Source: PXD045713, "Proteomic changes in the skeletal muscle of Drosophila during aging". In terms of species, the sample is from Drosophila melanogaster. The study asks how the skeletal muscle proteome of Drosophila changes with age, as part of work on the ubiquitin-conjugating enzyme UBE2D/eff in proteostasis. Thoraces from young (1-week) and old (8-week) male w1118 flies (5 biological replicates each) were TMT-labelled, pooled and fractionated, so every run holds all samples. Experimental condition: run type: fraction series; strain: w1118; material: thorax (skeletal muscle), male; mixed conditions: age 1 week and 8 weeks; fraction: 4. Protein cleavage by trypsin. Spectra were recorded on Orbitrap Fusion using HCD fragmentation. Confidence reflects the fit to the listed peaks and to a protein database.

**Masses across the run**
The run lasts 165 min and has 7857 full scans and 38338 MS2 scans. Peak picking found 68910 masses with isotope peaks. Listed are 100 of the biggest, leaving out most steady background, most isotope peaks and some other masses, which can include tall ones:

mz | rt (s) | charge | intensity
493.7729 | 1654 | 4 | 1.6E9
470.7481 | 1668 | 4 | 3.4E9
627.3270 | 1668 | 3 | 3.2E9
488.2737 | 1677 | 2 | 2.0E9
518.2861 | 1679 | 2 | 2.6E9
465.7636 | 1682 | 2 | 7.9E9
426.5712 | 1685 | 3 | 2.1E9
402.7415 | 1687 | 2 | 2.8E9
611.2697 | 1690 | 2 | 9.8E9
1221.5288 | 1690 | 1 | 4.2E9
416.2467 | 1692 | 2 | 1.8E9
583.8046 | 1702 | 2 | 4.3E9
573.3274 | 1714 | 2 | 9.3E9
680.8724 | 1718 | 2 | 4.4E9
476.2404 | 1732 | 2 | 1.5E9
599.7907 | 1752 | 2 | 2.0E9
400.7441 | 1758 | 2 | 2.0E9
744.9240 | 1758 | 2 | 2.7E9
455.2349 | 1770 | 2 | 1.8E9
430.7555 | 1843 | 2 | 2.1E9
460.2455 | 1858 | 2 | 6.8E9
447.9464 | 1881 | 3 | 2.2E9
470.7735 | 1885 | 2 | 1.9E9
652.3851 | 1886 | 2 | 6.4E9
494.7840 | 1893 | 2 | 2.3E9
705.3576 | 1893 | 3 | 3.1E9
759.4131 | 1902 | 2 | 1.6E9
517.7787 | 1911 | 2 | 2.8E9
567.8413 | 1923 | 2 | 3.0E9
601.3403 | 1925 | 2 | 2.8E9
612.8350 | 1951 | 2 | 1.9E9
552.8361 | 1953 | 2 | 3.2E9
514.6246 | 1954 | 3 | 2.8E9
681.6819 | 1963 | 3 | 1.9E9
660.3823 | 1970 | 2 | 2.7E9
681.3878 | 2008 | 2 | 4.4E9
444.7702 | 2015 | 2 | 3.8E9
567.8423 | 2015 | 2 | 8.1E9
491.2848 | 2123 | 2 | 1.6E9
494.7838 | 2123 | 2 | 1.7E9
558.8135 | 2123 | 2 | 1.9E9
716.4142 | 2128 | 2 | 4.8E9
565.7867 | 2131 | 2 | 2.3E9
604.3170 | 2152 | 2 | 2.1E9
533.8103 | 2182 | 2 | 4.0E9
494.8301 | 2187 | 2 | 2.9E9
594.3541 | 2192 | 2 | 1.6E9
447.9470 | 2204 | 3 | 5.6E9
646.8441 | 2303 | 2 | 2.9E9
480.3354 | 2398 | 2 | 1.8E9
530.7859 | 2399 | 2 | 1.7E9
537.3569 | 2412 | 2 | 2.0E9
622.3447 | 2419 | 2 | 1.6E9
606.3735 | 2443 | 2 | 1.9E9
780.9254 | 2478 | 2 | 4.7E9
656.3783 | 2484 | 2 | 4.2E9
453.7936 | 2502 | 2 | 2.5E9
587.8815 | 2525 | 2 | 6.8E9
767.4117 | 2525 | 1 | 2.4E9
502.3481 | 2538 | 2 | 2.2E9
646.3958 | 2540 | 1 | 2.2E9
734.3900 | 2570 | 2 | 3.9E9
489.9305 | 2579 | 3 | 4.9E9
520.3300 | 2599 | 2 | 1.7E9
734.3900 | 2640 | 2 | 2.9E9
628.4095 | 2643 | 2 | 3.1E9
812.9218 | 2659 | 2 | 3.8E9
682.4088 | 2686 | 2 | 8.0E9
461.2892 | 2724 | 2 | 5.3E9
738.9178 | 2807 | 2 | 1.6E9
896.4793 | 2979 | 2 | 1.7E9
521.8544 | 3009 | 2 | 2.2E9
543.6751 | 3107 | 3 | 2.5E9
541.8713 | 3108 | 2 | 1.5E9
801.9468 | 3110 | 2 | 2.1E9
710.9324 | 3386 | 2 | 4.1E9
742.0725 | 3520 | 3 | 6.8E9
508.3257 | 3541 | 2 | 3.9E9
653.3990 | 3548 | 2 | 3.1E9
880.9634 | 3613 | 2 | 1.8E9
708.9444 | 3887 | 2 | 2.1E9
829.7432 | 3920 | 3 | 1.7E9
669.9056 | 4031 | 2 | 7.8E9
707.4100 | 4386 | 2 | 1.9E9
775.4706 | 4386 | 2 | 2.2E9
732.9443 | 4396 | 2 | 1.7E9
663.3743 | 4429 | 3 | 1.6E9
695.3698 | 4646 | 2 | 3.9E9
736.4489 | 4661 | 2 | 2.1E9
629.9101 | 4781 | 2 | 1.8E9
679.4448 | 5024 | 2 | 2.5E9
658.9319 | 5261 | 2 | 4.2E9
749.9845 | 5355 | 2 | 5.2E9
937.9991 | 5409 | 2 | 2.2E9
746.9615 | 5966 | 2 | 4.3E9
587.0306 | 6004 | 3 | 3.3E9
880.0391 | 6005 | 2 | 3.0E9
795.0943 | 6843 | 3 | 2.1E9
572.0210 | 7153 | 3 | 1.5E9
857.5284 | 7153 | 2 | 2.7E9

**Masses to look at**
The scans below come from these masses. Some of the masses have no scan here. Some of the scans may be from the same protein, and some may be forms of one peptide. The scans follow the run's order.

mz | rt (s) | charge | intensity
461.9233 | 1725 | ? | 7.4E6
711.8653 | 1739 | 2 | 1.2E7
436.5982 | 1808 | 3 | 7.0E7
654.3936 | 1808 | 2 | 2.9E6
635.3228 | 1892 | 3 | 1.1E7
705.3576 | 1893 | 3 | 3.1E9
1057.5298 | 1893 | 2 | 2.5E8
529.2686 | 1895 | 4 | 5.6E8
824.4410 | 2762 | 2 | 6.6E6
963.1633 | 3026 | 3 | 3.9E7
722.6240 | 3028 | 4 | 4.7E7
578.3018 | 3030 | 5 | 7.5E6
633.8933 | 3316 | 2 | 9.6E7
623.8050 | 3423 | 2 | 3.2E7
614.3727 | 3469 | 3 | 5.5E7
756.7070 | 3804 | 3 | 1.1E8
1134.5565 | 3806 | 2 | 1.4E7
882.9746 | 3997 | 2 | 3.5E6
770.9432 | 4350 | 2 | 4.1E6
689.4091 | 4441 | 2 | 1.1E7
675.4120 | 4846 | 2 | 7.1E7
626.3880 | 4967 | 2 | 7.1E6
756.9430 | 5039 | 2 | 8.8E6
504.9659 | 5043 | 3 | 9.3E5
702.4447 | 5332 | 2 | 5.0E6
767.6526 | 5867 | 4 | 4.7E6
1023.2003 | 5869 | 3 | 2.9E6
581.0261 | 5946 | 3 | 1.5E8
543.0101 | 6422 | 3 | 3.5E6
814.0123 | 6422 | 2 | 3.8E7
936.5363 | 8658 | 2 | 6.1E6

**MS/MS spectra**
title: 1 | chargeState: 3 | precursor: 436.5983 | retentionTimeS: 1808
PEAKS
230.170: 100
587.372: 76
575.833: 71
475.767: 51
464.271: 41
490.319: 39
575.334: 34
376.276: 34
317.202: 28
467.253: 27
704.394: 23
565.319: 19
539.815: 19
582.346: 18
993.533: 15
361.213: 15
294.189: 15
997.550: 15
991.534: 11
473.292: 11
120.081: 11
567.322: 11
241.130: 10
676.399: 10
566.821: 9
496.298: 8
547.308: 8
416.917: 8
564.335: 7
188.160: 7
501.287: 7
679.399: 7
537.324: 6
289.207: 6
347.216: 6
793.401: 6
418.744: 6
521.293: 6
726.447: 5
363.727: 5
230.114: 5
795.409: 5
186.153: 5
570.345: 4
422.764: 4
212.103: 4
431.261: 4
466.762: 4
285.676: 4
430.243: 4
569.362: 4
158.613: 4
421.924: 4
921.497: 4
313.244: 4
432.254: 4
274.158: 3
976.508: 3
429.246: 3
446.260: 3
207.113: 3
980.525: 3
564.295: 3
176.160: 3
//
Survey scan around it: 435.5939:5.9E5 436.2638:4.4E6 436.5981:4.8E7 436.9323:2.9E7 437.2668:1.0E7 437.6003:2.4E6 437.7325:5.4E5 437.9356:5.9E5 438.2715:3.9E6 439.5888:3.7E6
Call: [+229.1629]-SFTRPNK[+229.1629]
Assignment confidence: 99%
Fragment ions:
- Imm-F, 120.081
- PN internal, 212.103
- whole tag, 230.170
- y3-NH3 2+, 285.676
- a1, 289.207
- y3 2+, 294.189
- b1, 317.202
- b4 2+, 361.213
- y4-NH3 2+, 363.727
- y1, 376.276
- y5 2+, 422.764
- b2-H2O, 446.260
- b2, 464.271
- b6 2+, 466.762
- y2-NH3, 473.292
- y2, 490.319
- y6 2+, 496.298
- a3, 537.324
- b3-H2O, 547.308
- b3, 565.319
- y3-H2O, 569.362
- y3-NH3, 570.345
- y3, 587.372
- b4-NH3, 704.394
- y4-NH3, 726.447

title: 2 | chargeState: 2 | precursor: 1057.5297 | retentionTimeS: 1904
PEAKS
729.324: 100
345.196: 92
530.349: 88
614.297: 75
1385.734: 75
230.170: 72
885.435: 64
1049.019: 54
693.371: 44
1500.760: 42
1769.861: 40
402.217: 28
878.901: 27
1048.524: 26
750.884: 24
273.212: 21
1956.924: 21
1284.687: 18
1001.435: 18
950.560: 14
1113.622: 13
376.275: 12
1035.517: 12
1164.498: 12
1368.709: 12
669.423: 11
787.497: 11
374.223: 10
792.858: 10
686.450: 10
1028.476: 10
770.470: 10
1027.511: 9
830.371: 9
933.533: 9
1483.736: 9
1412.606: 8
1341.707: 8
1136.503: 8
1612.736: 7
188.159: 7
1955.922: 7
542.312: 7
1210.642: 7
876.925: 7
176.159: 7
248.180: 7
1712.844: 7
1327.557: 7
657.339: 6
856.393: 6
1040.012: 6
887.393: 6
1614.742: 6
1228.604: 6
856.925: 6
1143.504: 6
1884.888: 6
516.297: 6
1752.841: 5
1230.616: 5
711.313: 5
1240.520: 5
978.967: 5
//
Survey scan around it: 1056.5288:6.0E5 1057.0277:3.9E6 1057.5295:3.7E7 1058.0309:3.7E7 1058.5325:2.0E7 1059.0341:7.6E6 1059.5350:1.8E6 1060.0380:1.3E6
Call: [+229.1629]-DGPDDTGNYYTRPGK[+229.1629]
Assignment confidence: 99%
Fragment ions:
- whole tag, 230.170
- b1, 345.196
- a2, 374.223
- y1, 376.275
- b2, 402.217
- y3, 530.349
- b4, 614.297
- y4-NH3, 669.423
- y4, 686.450
- y10 2+, 693.371
- b5-H2O, 711.313
- b5, 729.324
- y11 2+, 750.884
- y5-NH3, 770.470
- y5, 787.497
- b12 2+, 792.858
- b6, 830.371
- y13 2+, 856.925
- y14-NH3 2+, 876.925
- y14 2+, 885.435
- b7, 887.393
- y6-NH3, 933.533
- y6, 950.560
- b8, 1001.435
- p-H2O 2+, 1048.524
- p-NH3 2+, 1049.019
- y7, 1113.622
- a9, 1136.503
- b9, 1164.498
- y8-NH3, 1210.642
- y9, 1284.687
- b10, 1327.557
- y10-NH3, 1368.709
- y10, 1385.734
- y11-NH3, 1483.736
- y11, 1500.760
- y13, 1712.844
- y14-NH3, 1752.841
- y14, 1769.861

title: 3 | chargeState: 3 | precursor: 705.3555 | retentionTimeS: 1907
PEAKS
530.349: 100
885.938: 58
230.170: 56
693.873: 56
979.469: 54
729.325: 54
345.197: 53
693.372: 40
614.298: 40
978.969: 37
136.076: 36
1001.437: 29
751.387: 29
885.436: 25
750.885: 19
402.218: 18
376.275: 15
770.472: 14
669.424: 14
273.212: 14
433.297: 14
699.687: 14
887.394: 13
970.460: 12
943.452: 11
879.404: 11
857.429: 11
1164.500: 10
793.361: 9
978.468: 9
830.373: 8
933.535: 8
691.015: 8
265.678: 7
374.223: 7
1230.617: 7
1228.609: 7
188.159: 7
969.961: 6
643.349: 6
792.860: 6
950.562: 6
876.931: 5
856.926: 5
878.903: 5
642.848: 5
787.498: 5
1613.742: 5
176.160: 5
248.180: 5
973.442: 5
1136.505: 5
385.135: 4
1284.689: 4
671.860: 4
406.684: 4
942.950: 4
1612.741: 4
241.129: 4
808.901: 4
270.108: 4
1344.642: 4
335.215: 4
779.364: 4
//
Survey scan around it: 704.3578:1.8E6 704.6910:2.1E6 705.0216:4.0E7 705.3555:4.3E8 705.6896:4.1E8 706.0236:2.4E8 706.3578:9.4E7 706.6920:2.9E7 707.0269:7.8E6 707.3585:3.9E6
The same neutral mass as scan 2, at another charge and at about the same time. Recurring here: scan 2's y3, y5, y6, y9, y10 2+, y11 2+, y13 2+ and y14 2+.
Call: [+229.1629]-DGPDDTGNYYTRPGK[+229.1629]
Assignment confidence: 99%
Fragment ions:
- Imm-Y, 136.076
- whole tag, 230.170
- y3 2+, 265.678
- GPD internal, 270.108
- y4-NH3 2+, 335.215
- b1, 345.197
- a2, 374.223
- y1, 376.275
- GPDD internal, 385.135
- b2, 402.218
- y2, 433.297
- y3, 530.349
- b4, 614.298
- y9 2+, 642.848
- y9 2+ 13C, 643.349
- y4-NH3, 669.424
- y10 2+, 693.372
- y10 2+ 13C, 693.873
- p-NH3 3+, 699.687
- b5, 729.325
- y11 2+, 750.885
- y11 2+ 13C, 751.387
- y5-NH3, 770.472
- y5, 787.498
- b12 2+, 792.860
- b12 2+ 13C, 793.361
- b6, 830.373
- y13 2+, 856.926
- y13 2+ 13C, 857.429
- y14-NH3 2+, 876.931
- y14 2+, 885.436
- b7, 887.394
- y6-NH3, 933.535
- y6, 950.562
- a8, 973.442
- b8, 1001.437
- a9, 1136.505
- b9, 1164.500
- y9, 1284.689

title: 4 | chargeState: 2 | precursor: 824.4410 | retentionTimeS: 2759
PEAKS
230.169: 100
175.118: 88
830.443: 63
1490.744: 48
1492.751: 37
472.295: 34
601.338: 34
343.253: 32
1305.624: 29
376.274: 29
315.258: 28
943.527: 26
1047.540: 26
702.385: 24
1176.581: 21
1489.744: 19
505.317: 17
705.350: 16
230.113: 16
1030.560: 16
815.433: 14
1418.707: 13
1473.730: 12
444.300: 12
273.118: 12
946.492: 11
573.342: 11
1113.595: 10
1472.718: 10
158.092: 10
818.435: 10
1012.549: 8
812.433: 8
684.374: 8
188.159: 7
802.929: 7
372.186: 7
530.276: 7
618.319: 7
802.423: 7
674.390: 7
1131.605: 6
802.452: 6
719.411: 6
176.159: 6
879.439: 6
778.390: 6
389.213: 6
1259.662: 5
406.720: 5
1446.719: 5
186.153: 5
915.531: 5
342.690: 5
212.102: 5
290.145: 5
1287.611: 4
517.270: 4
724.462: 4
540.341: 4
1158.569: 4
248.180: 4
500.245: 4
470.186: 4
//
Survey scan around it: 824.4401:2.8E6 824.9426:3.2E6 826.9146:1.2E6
Call: [+229.1629]-LEETQLSTQVDR
Assignment confidence: 99%
Fragment ions:
- y1-NH3, 158.092
- y1, 175.118
- TQ-H2O internal, 212.102
- TQ internal, 230.113
- whole tag, 230.169
- y2-NH3, 273.118
- y2, 290.145
- a1, 315.258
- b1, 343.253
- y3-NH3, 372.186
- y3, 389.213
- a2, 444.300
- b2, 472.295
- y4-NH3, 500.245
- y4, 517.270
- a3, 573.342
- b3, 601.338
- y5, 618.319
- a4, 674.390
- b4-H2O, 684.374
- b4, 702.385
- y6, 705.350
- a5, 802.452
- b5-H2O, 812.433
- p-H2O 2+, 815.433
- y7, 818.435
- b5, 830.443
- a6, 915.531
- b6, 943.527
- y8, 946.492
- b7-H2O, 1012.549
- b7, 1030.560
- y9, 1047.540
- b8-H2O, 1113.595
- b8, 1131.605
- y10-H2O, 1158.569
- y10, 1176.581
- b9, 1259.662
- y11-H2O, 1287.611
- y11, 1305.624

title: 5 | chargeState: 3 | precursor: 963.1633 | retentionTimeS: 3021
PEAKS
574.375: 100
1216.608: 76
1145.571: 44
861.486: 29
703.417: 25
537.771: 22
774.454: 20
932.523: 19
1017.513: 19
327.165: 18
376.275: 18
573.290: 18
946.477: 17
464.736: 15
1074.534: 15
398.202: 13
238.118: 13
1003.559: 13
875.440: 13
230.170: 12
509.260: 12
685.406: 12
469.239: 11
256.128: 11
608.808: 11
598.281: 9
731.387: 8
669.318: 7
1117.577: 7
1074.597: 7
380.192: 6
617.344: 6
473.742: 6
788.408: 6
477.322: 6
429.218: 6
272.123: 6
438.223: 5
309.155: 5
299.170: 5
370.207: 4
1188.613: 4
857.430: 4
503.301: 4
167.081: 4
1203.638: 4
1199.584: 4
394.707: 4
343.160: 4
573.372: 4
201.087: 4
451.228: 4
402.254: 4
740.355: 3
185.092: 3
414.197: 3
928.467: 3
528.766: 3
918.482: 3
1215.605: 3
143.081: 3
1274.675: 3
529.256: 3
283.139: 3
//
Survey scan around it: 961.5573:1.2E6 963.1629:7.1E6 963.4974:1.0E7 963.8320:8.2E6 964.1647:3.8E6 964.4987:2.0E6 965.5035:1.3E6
Call: [+229.1629]-TATNNGSAAGAAPSAAAAEAAASAEPTK[+229.1629]
Assignment confidence: 99%
Fragment ions:
- AA internal, 143.081
- PS-H2O internal, 167.081
- PS internal, 185.092
- AE internal, 201.087
- whole tag, 230.170
- APS-H2O internal, 238.118
- APS internal, 256.128
- AAE internal, 272.123
- AAPS internal, 327.165
- AAAE internal, 343.160
- y1, 376.275
- PSAAA internal, 398.202
- b2, 402.254
- PSAAAA internal, 469.239
- y2, 477.322
- b3, 503.301
- y3, 574.375
- b4, 617.344
- y4-H2O, 685.406
- y4, 703.417
- b5, 731.387
- y5, 774.454
- b6, 788.408
- b7-H2O, 857.430
- y6, 861.486
- b7, 875.440
- a8, 918.482
- b8-H2O, 928.467
- y7, 932.523
- b8, 946.477
- y8, 1003.559
- b9, 1017.513
- b10, 1074.534
- y9, 1074.597
- a11, 1117.577
- b11, 1145.571
- a12, 1188.613
- b12-NH3, 1199.584
- y10, 1203.638
- b12, 1216.608
- y11, 1274.675

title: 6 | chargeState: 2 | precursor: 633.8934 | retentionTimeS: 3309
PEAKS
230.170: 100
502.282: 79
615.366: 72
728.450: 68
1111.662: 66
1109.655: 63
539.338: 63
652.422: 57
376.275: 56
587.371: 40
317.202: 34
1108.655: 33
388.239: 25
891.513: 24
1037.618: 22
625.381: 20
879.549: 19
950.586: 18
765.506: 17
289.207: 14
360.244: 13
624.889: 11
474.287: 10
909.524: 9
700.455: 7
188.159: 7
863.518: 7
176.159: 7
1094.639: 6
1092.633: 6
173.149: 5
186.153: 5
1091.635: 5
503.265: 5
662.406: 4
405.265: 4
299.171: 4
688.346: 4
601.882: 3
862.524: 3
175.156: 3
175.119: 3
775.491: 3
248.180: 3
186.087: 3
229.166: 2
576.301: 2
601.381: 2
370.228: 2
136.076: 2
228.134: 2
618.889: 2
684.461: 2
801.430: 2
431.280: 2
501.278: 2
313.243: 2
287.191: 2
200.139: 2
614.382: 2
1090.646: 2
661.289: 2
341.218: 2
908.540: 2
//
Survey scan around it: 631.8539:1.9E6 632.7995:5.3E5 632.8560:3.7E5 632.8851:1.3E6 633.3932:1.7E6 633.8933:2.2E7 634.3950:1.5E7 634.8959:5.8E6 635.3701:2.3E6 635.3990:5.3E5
Call: [+229.1629]-SANILYK[+229.1629]
Assignment confidence: 99%
Fragment ions:
- Imm-Y, 136.076
- AN internal, 186.087
- NI-CO internal, 200.139
- NI internal, 228.134
- whole tag, 230.170
- a1, 289.207
- ANI internal, 299.171
- b1, 317.202
- NIL internal, 341.218
- a2, 360.244
- b2-H2O, 370.228
- y1, 376.275
- b2, 388.239
- a3, 474.287
- b3, 502.282
- y2, 539.338
- a4, 587.371
- b4, 615.366
- p-H2O 2+, 624.889
- p-NH3 2+, 625.381
- y3, 652.422
- a5, 700.455
- b5, 728.450
- y4, 765.506
- y5-NH3, 862.524
- a6, 863.518
- y5, 879.549
- b6, 891.513
- y6, 950.586

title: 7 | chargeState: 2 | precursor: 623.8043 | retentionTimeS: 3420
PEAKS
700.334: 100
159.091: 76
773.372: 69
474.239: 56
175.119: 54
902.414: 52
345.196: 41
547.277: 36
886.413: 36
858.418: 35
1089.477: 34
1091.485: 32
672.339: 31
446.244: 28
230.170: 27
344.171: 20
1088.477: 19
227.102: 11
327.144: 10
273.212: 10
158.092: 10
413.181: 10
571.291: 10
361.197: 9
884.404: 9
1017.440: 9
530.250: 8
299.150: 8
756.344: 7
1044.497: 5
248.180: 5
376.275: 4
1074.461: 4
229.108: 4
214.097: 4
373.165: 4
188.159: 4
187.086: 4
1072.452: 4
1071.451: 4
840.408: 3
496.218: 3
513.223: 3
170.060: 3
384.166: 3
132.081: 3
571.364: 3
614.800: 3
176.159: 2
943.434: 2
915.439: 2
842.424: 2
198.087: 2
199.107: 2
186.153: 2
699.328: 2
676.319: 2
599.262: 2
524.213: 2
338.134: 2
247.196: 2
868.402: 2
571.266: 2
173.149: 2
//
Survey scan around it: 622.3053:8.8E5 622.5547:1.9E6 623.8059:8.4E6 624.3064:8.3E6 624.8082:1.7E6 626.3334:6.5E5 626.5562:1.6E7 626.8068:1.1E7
Call: [+229.1629]-DEPEWWR
Assignment confidence: 99%
Fragment ions:
- y1-NH3, 158.092
- Imm-W, 159.091
- y1, 175.119
- EP-CO internal, 199.107
- EP internal, 227.102
- whole tag, 230.170
- y2-NH3, 344.171
- b1, 345.196
- y2, 361.197
- WW internal, 373.165
- PEW internal, 413.181
- a2, 446.244
- b2, 474.239
- y3-NH3, 530.250
- y3, 547.277
- b3, 571.291
- PEWW internal, 599.262
- p-H2O 2+, 614.800
- a4, 672.339
- y4, 676.319
- b4, 700.334
- y5-NH3, 756.344
- y5, 773.372
- a5, 858.418
- b5-H2O, 868.402
- y6-H2O, 884.404
- b5, 886.413
- y6, 902.414

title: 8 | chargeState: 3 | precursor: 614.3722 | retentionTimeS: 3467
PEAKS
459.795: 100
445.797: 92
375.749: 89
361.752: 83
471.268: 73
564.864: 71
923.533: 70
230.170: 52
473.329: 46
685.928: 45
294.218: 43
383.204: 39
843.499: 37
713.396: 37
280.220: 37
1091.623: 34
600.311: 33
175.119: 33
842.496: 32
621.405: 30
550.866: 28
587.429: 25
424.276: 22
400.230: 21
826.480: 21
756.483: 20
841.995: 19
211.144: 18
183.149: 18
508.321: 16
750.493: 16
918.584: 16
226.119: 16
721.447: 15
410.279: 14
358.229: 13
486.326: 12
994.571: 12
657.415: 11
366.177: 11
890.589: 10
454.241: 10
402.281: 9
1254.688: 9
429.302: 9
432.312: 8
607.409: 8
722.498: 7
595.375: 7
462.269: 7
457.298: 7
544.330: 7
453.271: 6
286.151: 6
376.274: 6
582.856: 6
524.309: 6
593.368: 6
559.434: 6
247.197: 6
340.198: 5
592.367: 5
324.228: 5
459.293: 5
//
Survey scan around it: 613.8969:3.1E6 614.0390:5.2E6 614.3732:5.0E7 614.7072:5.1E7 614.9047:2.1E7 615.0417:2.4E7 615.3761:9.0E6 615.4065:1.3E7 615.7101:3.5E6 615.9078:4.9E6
Call: [+229.1629]-K[+229.1629]YPAPLIEAPQR
Assignment confidence: 99%
Fragment ions:
- y1, 175.119
- PL-CO internal, 183.149
- PL internal, 211.144
- PQ internal, 226.119
- whole tag, 230.170
- y2-NH3, 286.151
- b1 2+, 294.218
- PLI internal, 324.228
- b2 2+, 375.749
- y3-NH3, 383.204
- y3, 400.230
- b3 2+, 424.276
- PLIE internal, 453.271
- y4-NH3, 454.241
- b4 2+, 459.795
- y8 2+, 462.269
- y4, 471.268
- b5 2+, 508.321
- PLIEA internal, 524.309
- a1, 559.434
- b6 2+, 564.864
- b1, 587.429
- y5, 600.311
- b7 2+, 621.405
- b8 2+, 685.928
- y6, 713.396
- b9 2+, 721.447
- a2, 722.498
- b2, 750.493
- y7, 826.480
- a4, 890.589
- b4, 918.584
- y8, 923.533
- y9, 994.571
- y10, 1091.623
- y11, 1254.688

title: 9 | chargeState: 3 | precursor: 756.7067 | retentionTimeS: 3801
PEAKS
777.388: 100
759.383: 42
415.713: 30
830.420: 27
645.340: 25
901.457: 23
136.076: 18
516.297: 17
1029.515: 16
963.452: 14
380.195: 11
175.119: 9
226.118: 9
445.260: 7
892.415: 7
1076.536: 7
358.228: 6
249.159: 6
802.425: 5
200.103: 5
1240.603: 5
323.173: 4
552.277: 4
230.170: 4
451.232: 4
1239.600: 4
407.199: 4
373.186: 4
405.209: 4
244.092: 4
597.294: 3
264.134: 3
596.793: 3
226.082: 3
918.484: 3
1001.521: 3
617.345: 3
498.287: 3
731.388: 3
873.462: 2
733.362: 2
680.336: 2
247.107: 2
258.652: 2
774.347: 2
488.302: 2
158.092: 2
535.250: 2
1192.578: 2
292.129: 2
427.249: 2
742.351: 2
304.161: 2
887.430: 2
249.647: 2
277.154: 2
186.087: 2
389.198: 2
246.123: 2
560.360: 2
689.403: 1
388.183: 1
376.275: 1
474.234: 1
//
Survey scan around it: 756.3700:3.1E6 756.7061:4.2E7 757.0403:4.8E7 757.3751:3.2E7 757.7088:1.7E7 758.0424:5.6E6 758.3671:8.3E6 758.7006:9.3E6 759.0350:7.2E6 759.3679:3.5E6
Call: [+229.1629]-QSAENAAQYIADPQFTER
Assignment confidence: 99%
Fragment ions:
- Imm-Y, 136.076
- y1-NH3, 158.092
- y1, 175.119
- NA internal, 186.087
- AQ internal, 200.103
- EN-H2O internal, 226.082
- PQ internal, 226.118
- whole tag, 230.170
- EN internal, 244.092
- YI-CO internal, 249.159
- QY-CO internal, 264.134
- YI internal, 277.154
- QY internal, 292.129
- y2, 304.161
- b1, 358.228
- PQF internal, 373.186
- y6-H2O 2+, 380.195
- y3-NH3, 388.183
- y6 2+, 389.198
- y3, 405.209
- b2-H2O, 427.249
- b2, 445.260
- PQFT internal, 474.234
- a3, 488.302
- b3-H2O, 498.287
- b3, 516.297
- y4-NH3, 535.250
- y4, 552.277
- a4, 617.345
- b4, 645.340
- y5, 680.336
- a5, 731.388
- b5-NH3, 742.351
- b5, 759.383
- y6, 777.388
- a6, 802.425
- b6, 830.420
- a7, 873.462
- y7, 892.415
- b7, 901.457
- y8, 963.452
- a8, 1001.521
- b8, 1029.515
- y9, 1076.536
- b9, 1192.578
- y10, 1239.600
- y10 13C, 1240.603

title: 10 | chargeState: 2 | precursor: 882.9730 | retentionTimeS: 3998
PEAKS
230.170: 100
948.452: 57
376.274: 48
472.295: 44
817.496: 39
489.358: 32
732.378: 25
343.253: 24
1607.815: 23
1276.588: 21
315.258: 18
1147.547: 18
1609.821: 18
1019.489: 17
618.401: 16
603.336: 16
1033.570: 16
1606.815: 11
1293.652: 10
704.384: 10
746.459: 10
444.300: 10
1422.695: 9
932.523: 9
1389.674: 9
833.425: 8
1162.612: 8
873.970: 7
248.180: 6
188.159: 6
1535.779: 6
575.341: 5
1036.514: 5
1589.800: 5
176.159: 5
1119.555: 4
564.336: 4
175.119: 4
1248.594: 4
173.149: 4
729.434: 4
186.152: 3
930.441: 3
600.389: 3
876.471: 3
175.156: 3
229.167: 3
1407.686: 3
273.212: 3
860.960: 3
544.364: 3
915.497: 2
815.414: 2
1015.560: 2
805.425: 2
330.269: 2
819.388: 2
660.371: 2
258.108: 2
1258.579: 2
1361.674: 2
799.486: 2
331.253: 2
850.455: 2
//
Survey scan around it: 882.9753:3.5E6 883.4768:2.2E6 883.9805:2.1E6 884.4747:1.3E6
Call: [+229.1629]-LEMETDAQELK[+229.1629]
Assignment confidence: 99%
Fragment ions:
- whole tag, 230.170
- QE internal, 258.108
- a1, 315.258
- b1, 343.253
- y1, 376.274
- a2, 444.300
- b2, 472.295
- y2, 489.358
- a3, 575.341
- y3-H2O, 600.389
- b3, 603.336
- y3, 618.401
- a4, 704.384
- y4-NH3, 729.434
- b4, 732.378
- y4, 746.459
- y5-H2O, 799.486
- a5, 805.425
- b5-H2O, 815.414
- y5, 817.496
- b5, 833.425
- p-H2O 2+, 873.970
- y6-NH3, 915.497
- b6-H2O, 930.441
- y6, 932.523
- b6, 948.452
- y7-H2O, 1015.560
- b7, 1019.489
- y7, 1033.570
- a8, 1119.555
- b8, 1147.547
- y8, 1162.612
- a9, 1248.594
- b9-H2O, 1258.579
- b9, 1276.588
- y9, 1293.652
- a10, 1361.674
- b10, 1389.674
- y10, 1422.695

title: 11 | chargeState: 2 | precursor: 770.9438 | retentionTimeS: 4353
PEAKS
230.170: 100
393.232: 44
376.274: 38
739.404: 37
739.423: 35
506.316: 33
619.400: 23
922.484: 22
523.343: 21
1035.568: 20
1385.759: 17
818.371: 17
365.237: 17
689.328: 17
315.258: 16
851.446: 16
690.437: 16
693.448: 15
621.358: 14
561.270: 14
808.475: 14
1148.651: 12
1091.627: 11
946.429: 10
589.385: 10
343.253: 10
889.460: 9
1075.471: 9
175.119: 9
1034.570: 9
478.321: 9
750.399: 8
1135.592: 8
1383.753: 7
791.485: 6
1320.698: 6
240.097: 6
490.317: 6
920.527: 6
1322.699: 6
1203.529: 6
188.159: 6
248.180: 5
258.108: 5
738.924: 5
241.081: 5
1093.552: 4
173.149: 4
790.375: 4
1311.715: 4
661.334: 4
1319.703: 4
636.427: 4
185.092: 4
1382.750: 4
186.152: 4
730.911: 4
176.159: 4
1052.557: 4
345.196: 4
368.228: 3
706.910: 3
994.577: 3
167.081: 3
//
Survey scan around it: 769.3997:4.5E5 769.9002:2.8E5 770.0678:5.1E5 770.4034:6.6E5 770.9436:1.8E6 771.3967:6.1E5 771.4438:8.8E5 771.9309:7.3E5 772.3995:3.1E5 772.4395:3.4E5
Call: [+229.1629]-YILATENMK[+229.1629]
Assignment confidence: 99%
Fragment ions:
- whole tag, 230.170
- a1, 365.237
- y1, 376.274
- b1, 393.232
- a2, 478.321
- b2, 506.316
- b3, 619.400
- y3, 621.358
- b4, 690.437
- y4, 750.399
- b5, 791.485
- y5, 851.446
- b6, 920.527
- y6, 922.484
- b7, 1034.570
- y7, 1035.568
- y8, 1148.651

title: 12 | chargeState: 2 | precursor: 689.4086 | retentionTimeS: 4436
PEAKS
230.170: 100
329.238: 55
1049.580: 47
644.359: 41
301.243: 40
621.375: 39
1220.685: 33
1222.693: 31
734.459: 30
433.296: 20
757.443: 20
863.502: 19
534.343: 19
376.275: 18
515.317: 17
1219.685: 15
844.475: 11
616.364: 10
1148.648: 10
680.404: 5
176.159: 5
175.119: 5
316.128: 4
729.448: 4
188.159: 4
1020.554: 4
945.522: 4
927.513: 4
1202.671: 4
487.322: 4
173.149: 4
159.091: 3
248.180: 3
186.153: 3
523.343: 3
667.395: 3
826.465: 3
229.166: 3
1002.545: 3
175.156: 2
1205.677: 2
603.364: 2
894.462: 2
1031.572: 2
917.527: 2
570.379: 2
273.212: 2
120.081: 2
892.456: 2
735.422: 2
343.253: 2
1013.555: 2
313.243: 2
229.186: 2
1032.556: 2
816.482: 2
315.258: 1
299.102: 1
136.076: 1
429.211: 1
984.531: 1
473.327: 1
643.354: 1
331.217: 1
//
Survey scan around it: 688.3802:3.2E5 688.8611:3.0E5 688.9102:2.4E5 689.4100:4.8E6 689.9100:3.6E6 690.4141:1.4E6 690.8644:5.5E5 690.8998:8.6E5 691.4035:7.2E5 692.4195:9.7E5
Call: [+229.1629]-VWELSTGK[+229.1629]
Assignment confidence: 99%
Fragment ions:
- Imm-W, 159.091
- whole tag, 230.170
- a1, 301.243
- WE internal, 316.128
- b1, 329.238
- y1, 376.275
- WEL internal, 429.211
- y2, 433.296
- a2, 487.322
- b2, 515.317
- y3, 534.343
- y4-H2O, 603.364
- a3, 616.364
- y4, 621.375
- b3, 644.359
- p-H2O 2+, 680.404
- a4, 729.448
- y5, 734.459
- b4, 757.443
- a5, 816.482
- b5-H2O, 826.465
- b5, 844.475
- y6, 863.502
- a6, 917.527
- b6-H2O, 927.513
- b6, 945.522
- b7-H2O, 984.531
- b7, 1002.545
- y7-H2O, 1031.572
- y7-NH3, 1032.556
- y7, 1049.580

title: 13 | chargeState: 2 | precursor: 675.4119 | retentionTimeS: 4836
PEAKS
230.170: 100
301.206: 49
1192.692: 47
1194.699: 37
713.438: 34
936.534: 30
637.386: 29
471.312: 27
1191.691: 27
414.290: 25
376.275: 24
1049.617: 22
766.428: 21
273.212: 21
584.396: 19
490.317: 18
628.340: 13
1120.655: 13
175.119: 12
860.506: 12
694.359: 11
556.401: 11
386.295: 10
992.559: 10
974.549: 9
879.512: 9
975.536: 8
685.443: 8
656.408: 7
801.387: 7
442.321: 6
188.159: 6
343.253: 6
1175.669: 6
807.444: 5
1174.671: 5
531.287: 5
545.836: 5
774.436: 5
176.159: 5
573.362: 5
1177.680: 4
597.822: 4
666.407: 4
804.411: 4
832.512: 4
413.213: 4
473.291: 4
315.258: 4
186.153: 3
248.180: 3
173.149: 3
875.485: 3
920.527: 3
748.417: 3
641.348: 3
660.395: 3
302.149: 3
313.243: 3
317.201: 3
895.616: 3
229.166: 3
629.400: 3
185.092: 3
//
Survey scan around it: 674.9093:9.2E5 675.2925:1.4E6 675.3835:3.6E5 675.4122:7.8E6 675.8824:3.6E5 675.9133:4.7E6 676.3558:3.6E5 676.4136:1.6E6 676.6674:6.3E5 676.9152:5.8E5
Call: [+229.1629]-ALGLEFNK[+229.1629]
Assignment confidence: 99%
Fragment ions:
- whole tag, 230.170
- a1, 273.212
- b1, 301.206
- y1, 376.275
- a2, 386.295
- b2, 414.290
- b3, 471.312
- y2-NH3, 473.291
- y2, 490.317
- a4, 556.401
- b4, 584.396
- y3, 637.386
- p-H2O 2+, 666.407
- a5, 685.443
- b5, 713.438
- y4-H2O, 748.417
- y4, 766.428
- a6, 832.512
- b6, 860.506
- y5, 879.512
- y6, 936.534
- b7, 974.549
- y7, 1049.617

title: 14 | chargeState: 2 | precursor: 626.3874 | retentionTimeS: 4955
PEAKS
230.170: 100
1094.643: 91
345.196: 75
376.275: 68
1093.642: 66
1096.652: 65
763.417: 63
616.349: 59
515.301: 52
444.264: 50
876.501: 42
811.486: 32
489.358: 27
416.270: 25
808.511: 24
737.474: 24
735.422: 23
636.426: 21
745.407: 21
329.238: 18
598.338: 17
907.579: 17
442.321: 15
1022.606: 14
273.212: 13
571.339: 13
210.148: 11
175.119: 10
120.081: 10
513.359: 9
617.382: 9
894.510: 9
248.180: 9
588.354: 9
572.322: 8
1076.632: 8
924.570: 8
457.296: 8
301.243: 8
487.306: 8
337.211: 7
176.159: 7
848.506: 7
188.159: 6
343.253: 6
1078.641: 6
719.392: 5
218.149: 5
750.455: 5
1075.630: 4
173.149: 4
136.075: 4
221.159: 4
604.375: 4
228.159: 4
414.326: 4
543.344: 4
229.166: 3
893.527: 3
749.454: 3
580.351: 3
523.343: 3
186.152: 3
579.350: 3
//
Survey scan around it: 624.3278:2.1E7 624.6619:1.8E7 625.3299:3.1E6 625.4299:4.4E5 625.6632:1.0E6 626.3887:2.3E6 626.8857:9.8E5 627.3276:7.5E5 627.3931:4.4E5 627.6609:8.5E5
Call: [+229.1629]-DVATFLK[+229.1629]
Assignment confidence: 99%
Fragment ions:
- Imm-F, 120.081
- whole tag, 230.170
- b1, 345.196
- y1, 376.275
- a2, 416.270
- b2, 444.264
- a3, 487.306
- y2, 489.358
- b3, 515.301
- a4, 588.354
- b4-H2O, 598.338
- b4, 616.349
- p-H2O 2+, 617.382
- y3, 636.426
- a5, 735.422
- y4, 737.474
- b5-H2O, 745.407
- b5, 763.417
- y5, 808.511
- a6, 848.506
- b6, 876.501
- y6, 907.579

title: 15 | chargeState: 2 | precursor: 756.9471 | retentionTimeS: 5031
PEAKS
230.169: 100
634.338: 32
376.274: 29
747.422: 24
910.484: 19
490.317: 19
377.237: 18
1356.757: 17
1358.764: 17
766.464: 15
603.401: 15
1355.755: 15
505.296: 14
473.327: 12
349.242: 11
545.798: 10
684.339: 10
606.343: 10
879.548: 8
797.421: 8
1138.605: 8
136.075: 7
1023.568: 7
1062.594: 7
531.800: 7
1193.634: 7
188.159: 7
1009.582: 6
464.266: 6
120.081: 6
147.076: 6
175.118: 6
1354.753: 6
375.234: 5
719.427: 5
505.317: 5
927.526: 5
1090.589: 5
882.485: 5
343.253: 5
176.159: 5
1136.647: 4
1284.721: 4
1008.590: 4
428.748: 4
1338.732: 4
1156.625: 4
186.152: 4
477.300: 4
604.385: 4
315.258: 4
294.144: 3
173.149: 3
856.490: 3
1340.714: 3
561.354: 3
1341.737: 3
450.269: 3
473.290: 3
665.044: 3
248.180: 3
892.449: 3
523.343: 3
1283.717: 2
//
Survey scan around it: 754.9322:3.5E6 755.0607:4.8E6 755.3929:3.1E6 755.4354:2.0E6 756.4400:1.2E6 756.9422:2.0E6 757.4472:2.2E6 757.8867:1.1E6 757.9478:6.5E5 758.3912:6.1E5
Call: [+229.1629]-FQELYLNK[+229.1629]
Assignment confidence: 99%
Fragment ions:
- Imm-F, 120.081
- Imm-Y, 136.075
- whole tag, 230.169
- a1, 349.242
- y1, 376.274
- b1, 377.237
- y2-NH3, 473.290
- a2, 477.300
- y2, 490.317
- b2, 505.296
- y3, 603.401
- a3, 606.343
- b3, 634.338
- a4, 719.427
- b4, 747.422
- y4, 766.464
- y5, 879.548
- a5, 882.485
- b5, 910.484
- y6, 1008.590
- b6, 1023.568
- y7, 1136.647

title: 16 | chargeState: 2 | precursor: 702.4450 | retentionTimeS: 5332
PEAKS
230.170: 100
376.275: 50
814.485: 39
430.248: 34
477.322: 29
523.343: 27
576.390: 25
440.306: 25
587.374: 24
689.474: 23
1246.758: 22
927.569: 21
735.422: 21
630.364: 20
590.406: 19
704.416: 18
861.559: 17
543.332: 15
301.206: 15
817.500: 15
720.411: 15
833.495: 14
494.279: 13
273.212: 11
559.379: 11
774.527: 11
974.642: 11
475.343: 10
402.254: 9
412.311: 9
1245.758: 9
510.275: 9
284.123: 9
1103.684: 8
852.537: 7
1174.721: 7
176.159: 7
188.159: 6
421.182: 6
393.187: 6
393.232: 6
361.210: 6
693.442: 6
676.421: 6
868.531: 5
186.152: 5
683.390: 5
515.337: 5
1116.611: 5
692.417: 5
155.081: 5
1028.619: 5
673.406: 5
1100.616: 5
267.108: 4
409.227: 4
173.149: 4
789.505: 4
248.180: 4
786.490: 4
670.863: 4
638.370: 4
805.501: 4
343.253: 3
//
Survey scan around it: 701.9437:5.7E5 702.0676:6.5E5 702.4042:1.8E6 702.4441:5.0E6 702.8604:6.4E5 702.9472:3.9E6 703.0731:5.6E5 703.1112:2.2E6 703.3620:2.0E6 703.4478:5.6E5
Call: [+229.1629]-AELSALITK[+229.1629]
Assignment confidence: 99%
Fragment ions:
- whole tag, 230.170
- a1, 273.212
- b1, 301.206
- y1, 376.275
- a2, 402.254
- b2, 430.248
- y2, 477.322
- a3, 515.337
- b3, 543.332
- y3, 590.406
- b4, 630.364
- b5-H2O, 683.390
- p-H2O 2+, 693.442
- y5, 774.527
- a6, 786.490
- b6, 814.485
- y6, 861.559
- b7, 927.569
- y7, 974.642
- b8, 1028.619
- y8, 1103.684

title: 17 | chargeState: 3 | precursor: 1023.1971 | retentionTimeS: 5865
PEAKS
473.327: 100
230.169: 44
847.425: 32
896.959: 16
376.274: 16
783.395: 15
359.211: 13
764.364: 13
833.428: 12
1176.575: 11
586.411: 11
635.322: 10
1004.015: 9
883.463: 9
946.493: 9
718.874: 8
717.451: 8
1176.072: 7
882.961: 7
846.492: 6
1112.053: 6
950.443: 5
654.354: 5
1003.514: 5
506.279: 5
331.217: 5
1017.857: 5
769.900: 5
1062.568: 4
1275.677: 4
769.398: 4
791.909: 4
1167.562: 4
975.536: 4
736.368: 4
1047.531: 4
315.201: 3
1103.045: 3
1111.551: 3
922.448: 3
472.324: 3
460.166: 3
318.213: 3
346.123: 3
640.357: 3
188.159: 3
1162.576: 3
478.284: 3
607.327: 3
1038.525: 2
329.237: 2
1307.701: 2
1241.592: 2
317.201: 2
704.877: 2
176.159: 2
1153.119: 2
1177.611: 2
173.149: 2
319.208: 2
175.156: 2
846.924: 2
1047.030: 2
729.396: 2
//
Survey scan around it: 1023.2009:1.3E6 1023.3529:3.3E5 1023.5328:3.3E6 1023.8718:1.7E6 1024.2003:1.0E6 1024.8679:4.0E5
Call: [+229.1629]-EFEEWK[+229.1629]EEQVVNSEEMLPK[+229.1629]
Assignment confidence: 99%
Fragment ions:
- whole tag, 230.169
- a1, 331.217
- SEE internal, 346.123
- b1, 359.211
- y1, 376.274
- NSEE internal, 460.166
- y2, 473.327
- a2, 478.284
- b2, 506.279
- y3, 586.411
- a3, 607.327
- b3, 635.322
- b6 2+, 654.354
- y4, 717.451
- b7 2+, 718.874
- a4, 736.368
- b4, 764.364
- b8 2+, 783.395
- y5, 846.492
- b9 2+, 847.425
- b10 2+, 896.959
- a5, 922.448
- b11 2+, 946.493
- b5, 950.443
- y6, 975.536
- b12 2+, 1003.514
- b12 2+ 13C, 1004.015
- b13-NH3 2+, 1038.525
- b13 2+, 1047.030
- b13 2+ 13C, 1047.531
- y7, 1062.568
- b14-NH3 2+, 1103.045
- b14 2+, 1111.551
- b14 2+ 13C, 1112.053
- b15-NH3 2+, 1167.562
- b15 2+, 1176.072
- b15 2+ 13C, 1176.575
- b16 2+, 1241.592
- y9, 1275.677
- b6, 1307.701

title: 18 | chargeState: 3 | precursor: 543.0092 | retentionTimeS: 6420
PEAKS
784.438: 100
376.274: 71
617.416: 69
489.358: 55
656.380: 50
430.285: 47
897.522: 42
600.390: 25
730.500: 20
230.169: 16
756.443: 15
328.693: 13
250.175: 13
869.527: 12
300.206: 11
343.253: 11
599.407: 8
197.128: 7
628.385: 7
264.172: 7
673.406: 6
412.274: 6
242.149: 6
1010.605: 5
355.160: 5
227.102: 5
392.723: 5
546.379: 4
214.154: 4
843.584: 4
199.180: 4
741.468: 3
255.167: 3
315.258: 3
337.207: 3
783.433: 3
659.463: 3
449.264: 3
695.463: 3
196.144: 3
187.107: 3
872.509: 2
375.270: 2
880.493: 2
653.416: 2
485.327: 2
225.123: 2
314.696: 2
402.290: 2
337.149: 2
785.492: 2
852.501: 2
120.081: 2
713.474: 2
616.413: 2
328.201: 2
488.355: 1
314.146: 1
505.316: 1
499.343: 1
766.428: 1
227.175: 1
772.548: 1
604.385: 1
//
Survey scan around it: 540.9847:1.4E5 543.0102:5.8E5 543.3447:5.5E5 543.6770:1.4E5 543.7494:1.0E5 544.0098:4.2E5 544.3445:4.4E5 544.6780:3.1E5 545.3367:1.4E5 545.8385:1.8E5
Call: [+229.1629]-LSPEQLIQIK[+229.1629]
Assignment confidence: 99%
Fragment ions:
- LI-CO internal, 199.180
- QL-CO internal, 214.154
- PE internal, 227.102
- LI internal, 227.175
- whole tag, 230.169
- QL internal, 242.149
- a1, 315.258
- PEQ-H2O internal, 337.149
- b1, 343.253
- PEQ internal, 355.160
- y1, 376.274
- a2, 402.290
- b2-H2O, 412.274
- b2, 430.285
- y2, 489.358
- a3, 499.343
- y3-H2O, 599.407
- y3-NH3, 600.390
- y3, 617.416
- a4, 628.385
- b4, 656.380
- y4-NH3, 713.474
- y4, 730.500
- a5, 756.443
- b5-H2O, 766.428
- b5, 784.438
- y5, 843.584
- a6, 869.527
- b6-NH3, 880.493
- b6, 897.522
- b7, 1010.605

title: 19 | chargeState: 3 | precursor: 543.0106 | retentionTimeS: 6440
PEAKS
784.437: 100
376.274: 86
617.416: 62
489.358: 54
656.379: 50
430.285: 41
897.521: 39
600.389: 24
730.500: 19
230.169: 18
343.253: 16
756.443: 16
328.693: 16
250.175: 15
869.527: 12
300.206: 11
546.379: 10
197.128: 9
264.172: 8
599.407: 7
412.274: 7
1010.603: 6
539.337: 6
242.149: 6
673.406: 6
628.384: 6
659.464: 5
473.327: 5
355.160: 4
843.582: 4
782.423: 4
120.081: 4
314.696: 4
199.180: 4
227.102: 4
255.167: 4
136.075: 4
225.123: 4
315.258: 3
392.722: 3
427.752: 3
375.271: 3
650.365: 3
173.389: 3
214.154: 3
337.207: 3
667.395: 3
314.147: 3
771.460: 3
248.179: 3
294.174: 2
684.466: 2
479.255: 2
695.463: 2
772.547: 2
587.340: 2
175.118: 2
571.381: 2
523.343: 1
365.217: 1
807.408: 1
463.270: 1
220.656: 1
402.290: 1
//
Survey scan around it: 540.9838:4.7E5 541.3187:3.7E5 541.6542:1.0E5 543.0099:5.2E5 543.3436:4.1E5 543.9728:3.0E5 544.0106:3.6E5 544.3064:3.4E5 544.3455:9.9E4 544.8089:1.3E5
Same precursor as scan 18 and at about the same time. The peaks in common include scan 18's b5, b6, b7, y1, y2, y3, y4 and y5.
Call: [+229.1629]-LSPEQLIQIK[+229.1629]
Assignment confidence: 99%
Fragment ions:
- QL-CO internal, 214.154
- PE internal, 227.102
- whole tag, 230.169
- QL internal, 242.149
- a1, 315.258
- b1, 343.253
- PEQ internal, 355.160
- y1, 376.274
- a2, 402.290
- b2-H2O, 412.274
- b2, 430.285
- y2, 489.358
- y3-H2O, 599.407
- y3-NH3, 600.389
- y3, 617.416
- a4, 628.384
- b4, 656.379
- y4, 730.500
- a5, 756.443
- b5, 784.437
- y5, 843.582
- a6, 869.527
- b6, 897.521
- b7, 1010.603

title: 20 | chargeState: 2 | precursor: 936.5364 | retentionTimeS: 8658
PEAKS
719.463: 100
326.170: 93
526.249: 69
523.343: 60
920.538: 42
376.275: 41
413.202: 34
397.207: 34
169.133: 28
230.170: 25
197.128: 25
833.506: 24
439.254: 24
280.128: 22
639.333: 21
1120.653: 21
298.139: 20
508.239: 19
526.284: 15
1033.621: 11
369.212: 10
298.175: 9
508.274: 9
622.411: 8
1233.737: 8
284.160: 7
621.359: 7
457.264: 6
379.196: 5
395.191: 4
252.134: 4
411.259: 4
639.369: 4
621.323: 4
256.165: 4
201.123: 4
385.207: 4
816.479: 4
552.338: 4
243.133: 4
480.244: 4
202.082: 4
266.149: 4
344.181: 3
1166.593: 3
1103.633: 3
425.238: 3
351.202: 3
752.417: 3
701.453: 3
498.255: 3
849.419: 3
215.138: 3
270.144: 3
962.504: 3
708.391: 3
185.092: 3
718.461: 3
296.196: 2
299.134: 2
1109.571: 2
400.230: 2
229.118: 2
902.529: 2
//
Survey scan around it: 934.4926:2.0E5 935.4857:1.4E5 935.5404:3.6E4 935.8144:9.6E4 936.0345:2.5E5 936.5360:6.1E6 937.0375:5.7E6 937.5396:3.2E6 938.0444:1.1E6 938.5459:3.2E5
Call: [+42.0106]-ASPVELLSLSNPVFK[+229.1629]
Assignment confidence: 99%
Fragment ions:
- PV-CO internal, 169.133
- SP internal, 185.092
- PV internal, 197.128
- LS internal, 201.123
- SN internal, 202.082
- EL-CO internal, 215.138
- VE internal, 229.118
- whole tag, 230.170
- EL internal, 243.133
- SPV-H2O internal, 266.149
- a3, 270.144
- b3-H2O, 280.128
- SPV internal, 284.160
- b3, 298.139
- SNP internal, 299.134
- PVE internal, 326.170
- a4, 369.212
- y1, 376.275
- b4-H2O, 379.196
- b4, 397.207
- SPVE internal, 413.202
- PVEL internal, 439.254
- a5, 498.255
- b5-H2O, 508.239
- y2, 523.343
- b5, 526.249
- PVELL internal, 552.338
- b6-H2O, 621.323
- y3, 622.411
- b6, 639.333
- PVELLS internal, 639.369
- y4-H2O, 701.453
- y4, 719.463
- b7, 752.417
- y5-NH3, 816.479
- y5, 833.506
- y6-H2O, 902.529
- y6, 920.538
- y7, 1033.621
- y8-NH3, 1103.633
- y8, 1120.653
- y9, 1233.737

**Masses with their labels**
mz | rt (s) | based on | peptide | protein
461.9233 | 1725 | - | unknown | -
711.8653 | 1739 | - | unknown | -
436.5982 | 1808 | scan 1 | [+229.1629]-SFTRPNK[+229.1629] | Rbcn-3A
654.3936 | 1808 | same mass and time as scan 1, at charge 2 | [+229.1629]-SFTRPNK[+229.1629] | Rbcn-3A
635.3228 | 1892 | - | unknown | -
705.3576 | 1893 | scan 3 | [+229.1629]-DGPDDTGNYYTRPGK[+229.1629] | Cyt-c1
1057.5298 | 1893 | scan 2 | [+229.1629]-DGPDDTGNYYTRPGK[+229.1629] | Cyt-c1
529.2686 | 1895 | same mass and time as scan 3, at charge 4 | [+229.1629]-DGPDDTGNYYTRPGK[+229.1629] | Cyt-c1
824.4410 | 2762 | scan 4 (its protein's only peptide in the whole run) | [+229.1629]-LEETQLSTQVDR | Cog7 (rests on one peptide)
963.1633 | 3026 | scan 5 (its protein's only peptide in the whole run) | [+229.1629]-TATNNGSAAGAAPSAAAAEAAASAEPTK[+229.1629] | igl (rests on one peptide)
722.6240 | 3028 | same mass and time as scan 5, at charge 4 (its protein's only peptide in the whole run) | [+229.1629]-TATNNGSAAGAAPSAAAAEAAASAEPTK[+229.1629] | igl (rests on one peptide)
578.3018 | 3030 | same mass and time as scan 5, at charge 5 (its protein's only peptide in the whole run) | [+229.1629]-TATNNGSAAGAAPSAAAAEAAASAEPTK[+229.1629] | igl (rests on one peptide)
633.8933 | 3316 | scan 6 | [+229.1629]-SANILYK[+229.1629] | Ugt37D1
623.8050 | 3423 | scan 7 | [+229.1629]-DEPEWWR | Dap160
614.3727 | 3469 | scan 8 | [+229.1629]-K[+229.1629]YPAPLIEAPQR | Uncharacterized protein, isoform M (M9PF57)
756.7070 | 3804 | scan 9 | [+229.1629]-QSAENAAQYIADPQFTER | Uba1
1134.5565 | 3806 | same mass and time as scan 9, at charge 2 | [+229.1629]-QSAENAAQYIADPQFTER | Uba1
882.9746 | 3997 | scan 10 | [+229.1629]-LEMETDAQELK[+229.1629] | fidipidine
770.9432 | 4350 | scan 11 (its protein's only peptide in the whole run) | [+229.1629]-YILATENMK[+229.1629] | mRpL2-RA (rests on one peptide)
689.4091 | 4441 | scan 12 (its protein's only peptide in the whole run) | [+229.1629]-VWELSTGK[+229.1629] | wds (rests on one peptide)
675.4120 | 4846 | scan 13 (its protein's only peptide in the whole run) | [+229.1629]-ALGLEFNK[+229.1629] | GstD3 (rests on one peptide)
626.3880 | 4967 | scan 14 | [+229.1629]-DVATFLK[+229.1629] | Cyt-c1
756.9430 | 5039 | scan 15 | [+229.1629]-FQELYLNK[+229.1629] | Ugt37D1
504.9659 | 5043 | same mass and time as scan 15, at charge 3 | [+229.1629]-FQELYLNK[+229.1629] | Ugt37D1
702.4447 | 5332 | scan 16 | [+229.1629]-AELSALITK[+229.1629] | Dap160
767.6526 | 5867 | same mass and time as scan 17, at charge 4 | [+229.1629]-EFEEWK[+229.1629]EEQVVNSEEMLPK[+229.1629] | Uncharacterized protein, isoform M (M9PF57)
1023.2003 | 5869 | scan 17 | [+229.1629]-EFEEWK[+229.1629]EEQVVNSEEMLPK[+229.1629] | Uncharacterized protein, isoform M (M9PF57)
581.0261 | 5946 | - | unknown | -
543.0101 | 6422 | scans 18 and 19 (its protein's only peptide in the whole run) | [+229.1629]-LSPEQLIQIK[+229.1629] | Pfdn5 (rests on one peptide)
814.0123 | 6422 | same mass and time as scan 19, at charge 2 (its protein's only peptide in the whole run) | [+229.1629]-LSPEQLIQIK[+229.1629] | Pfdn5 (rests on one peptide)
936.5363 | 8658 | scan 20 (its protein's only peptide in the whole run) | [+42.0106]-ASPVELLSLSNPVFK[+229.1629] | Mgstl-RA (rests on one peptide)

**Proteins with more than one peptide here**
- Scans 2, 3 and 14: 2 peptides of Cytochrome c1, heme protein, mitochondrial (Cyt-c1, Q9VRL0). These scans cover residues 137-151 and 250-256 of its 307 residues.
- Scans 6 and 15: 2 peptides of RE03785p (Ugt37D1, Q8SZD9). These scans cover residues 135-142 and 356-362 of its 543 residues.
- Scans 7 and 16: 2 peptides of Dynamin associated protein 160, isoform D (Dap160, M9ND00). These scans cover residues 588-596 and 1054-1060 of its 1190 residues.
- Scans 8 and 17: 2 peptides of Uncharacterized protein, isoform M (CG8154, M9PF57). These scans cover residues 731-749 and 974-985 of its 1385 residues.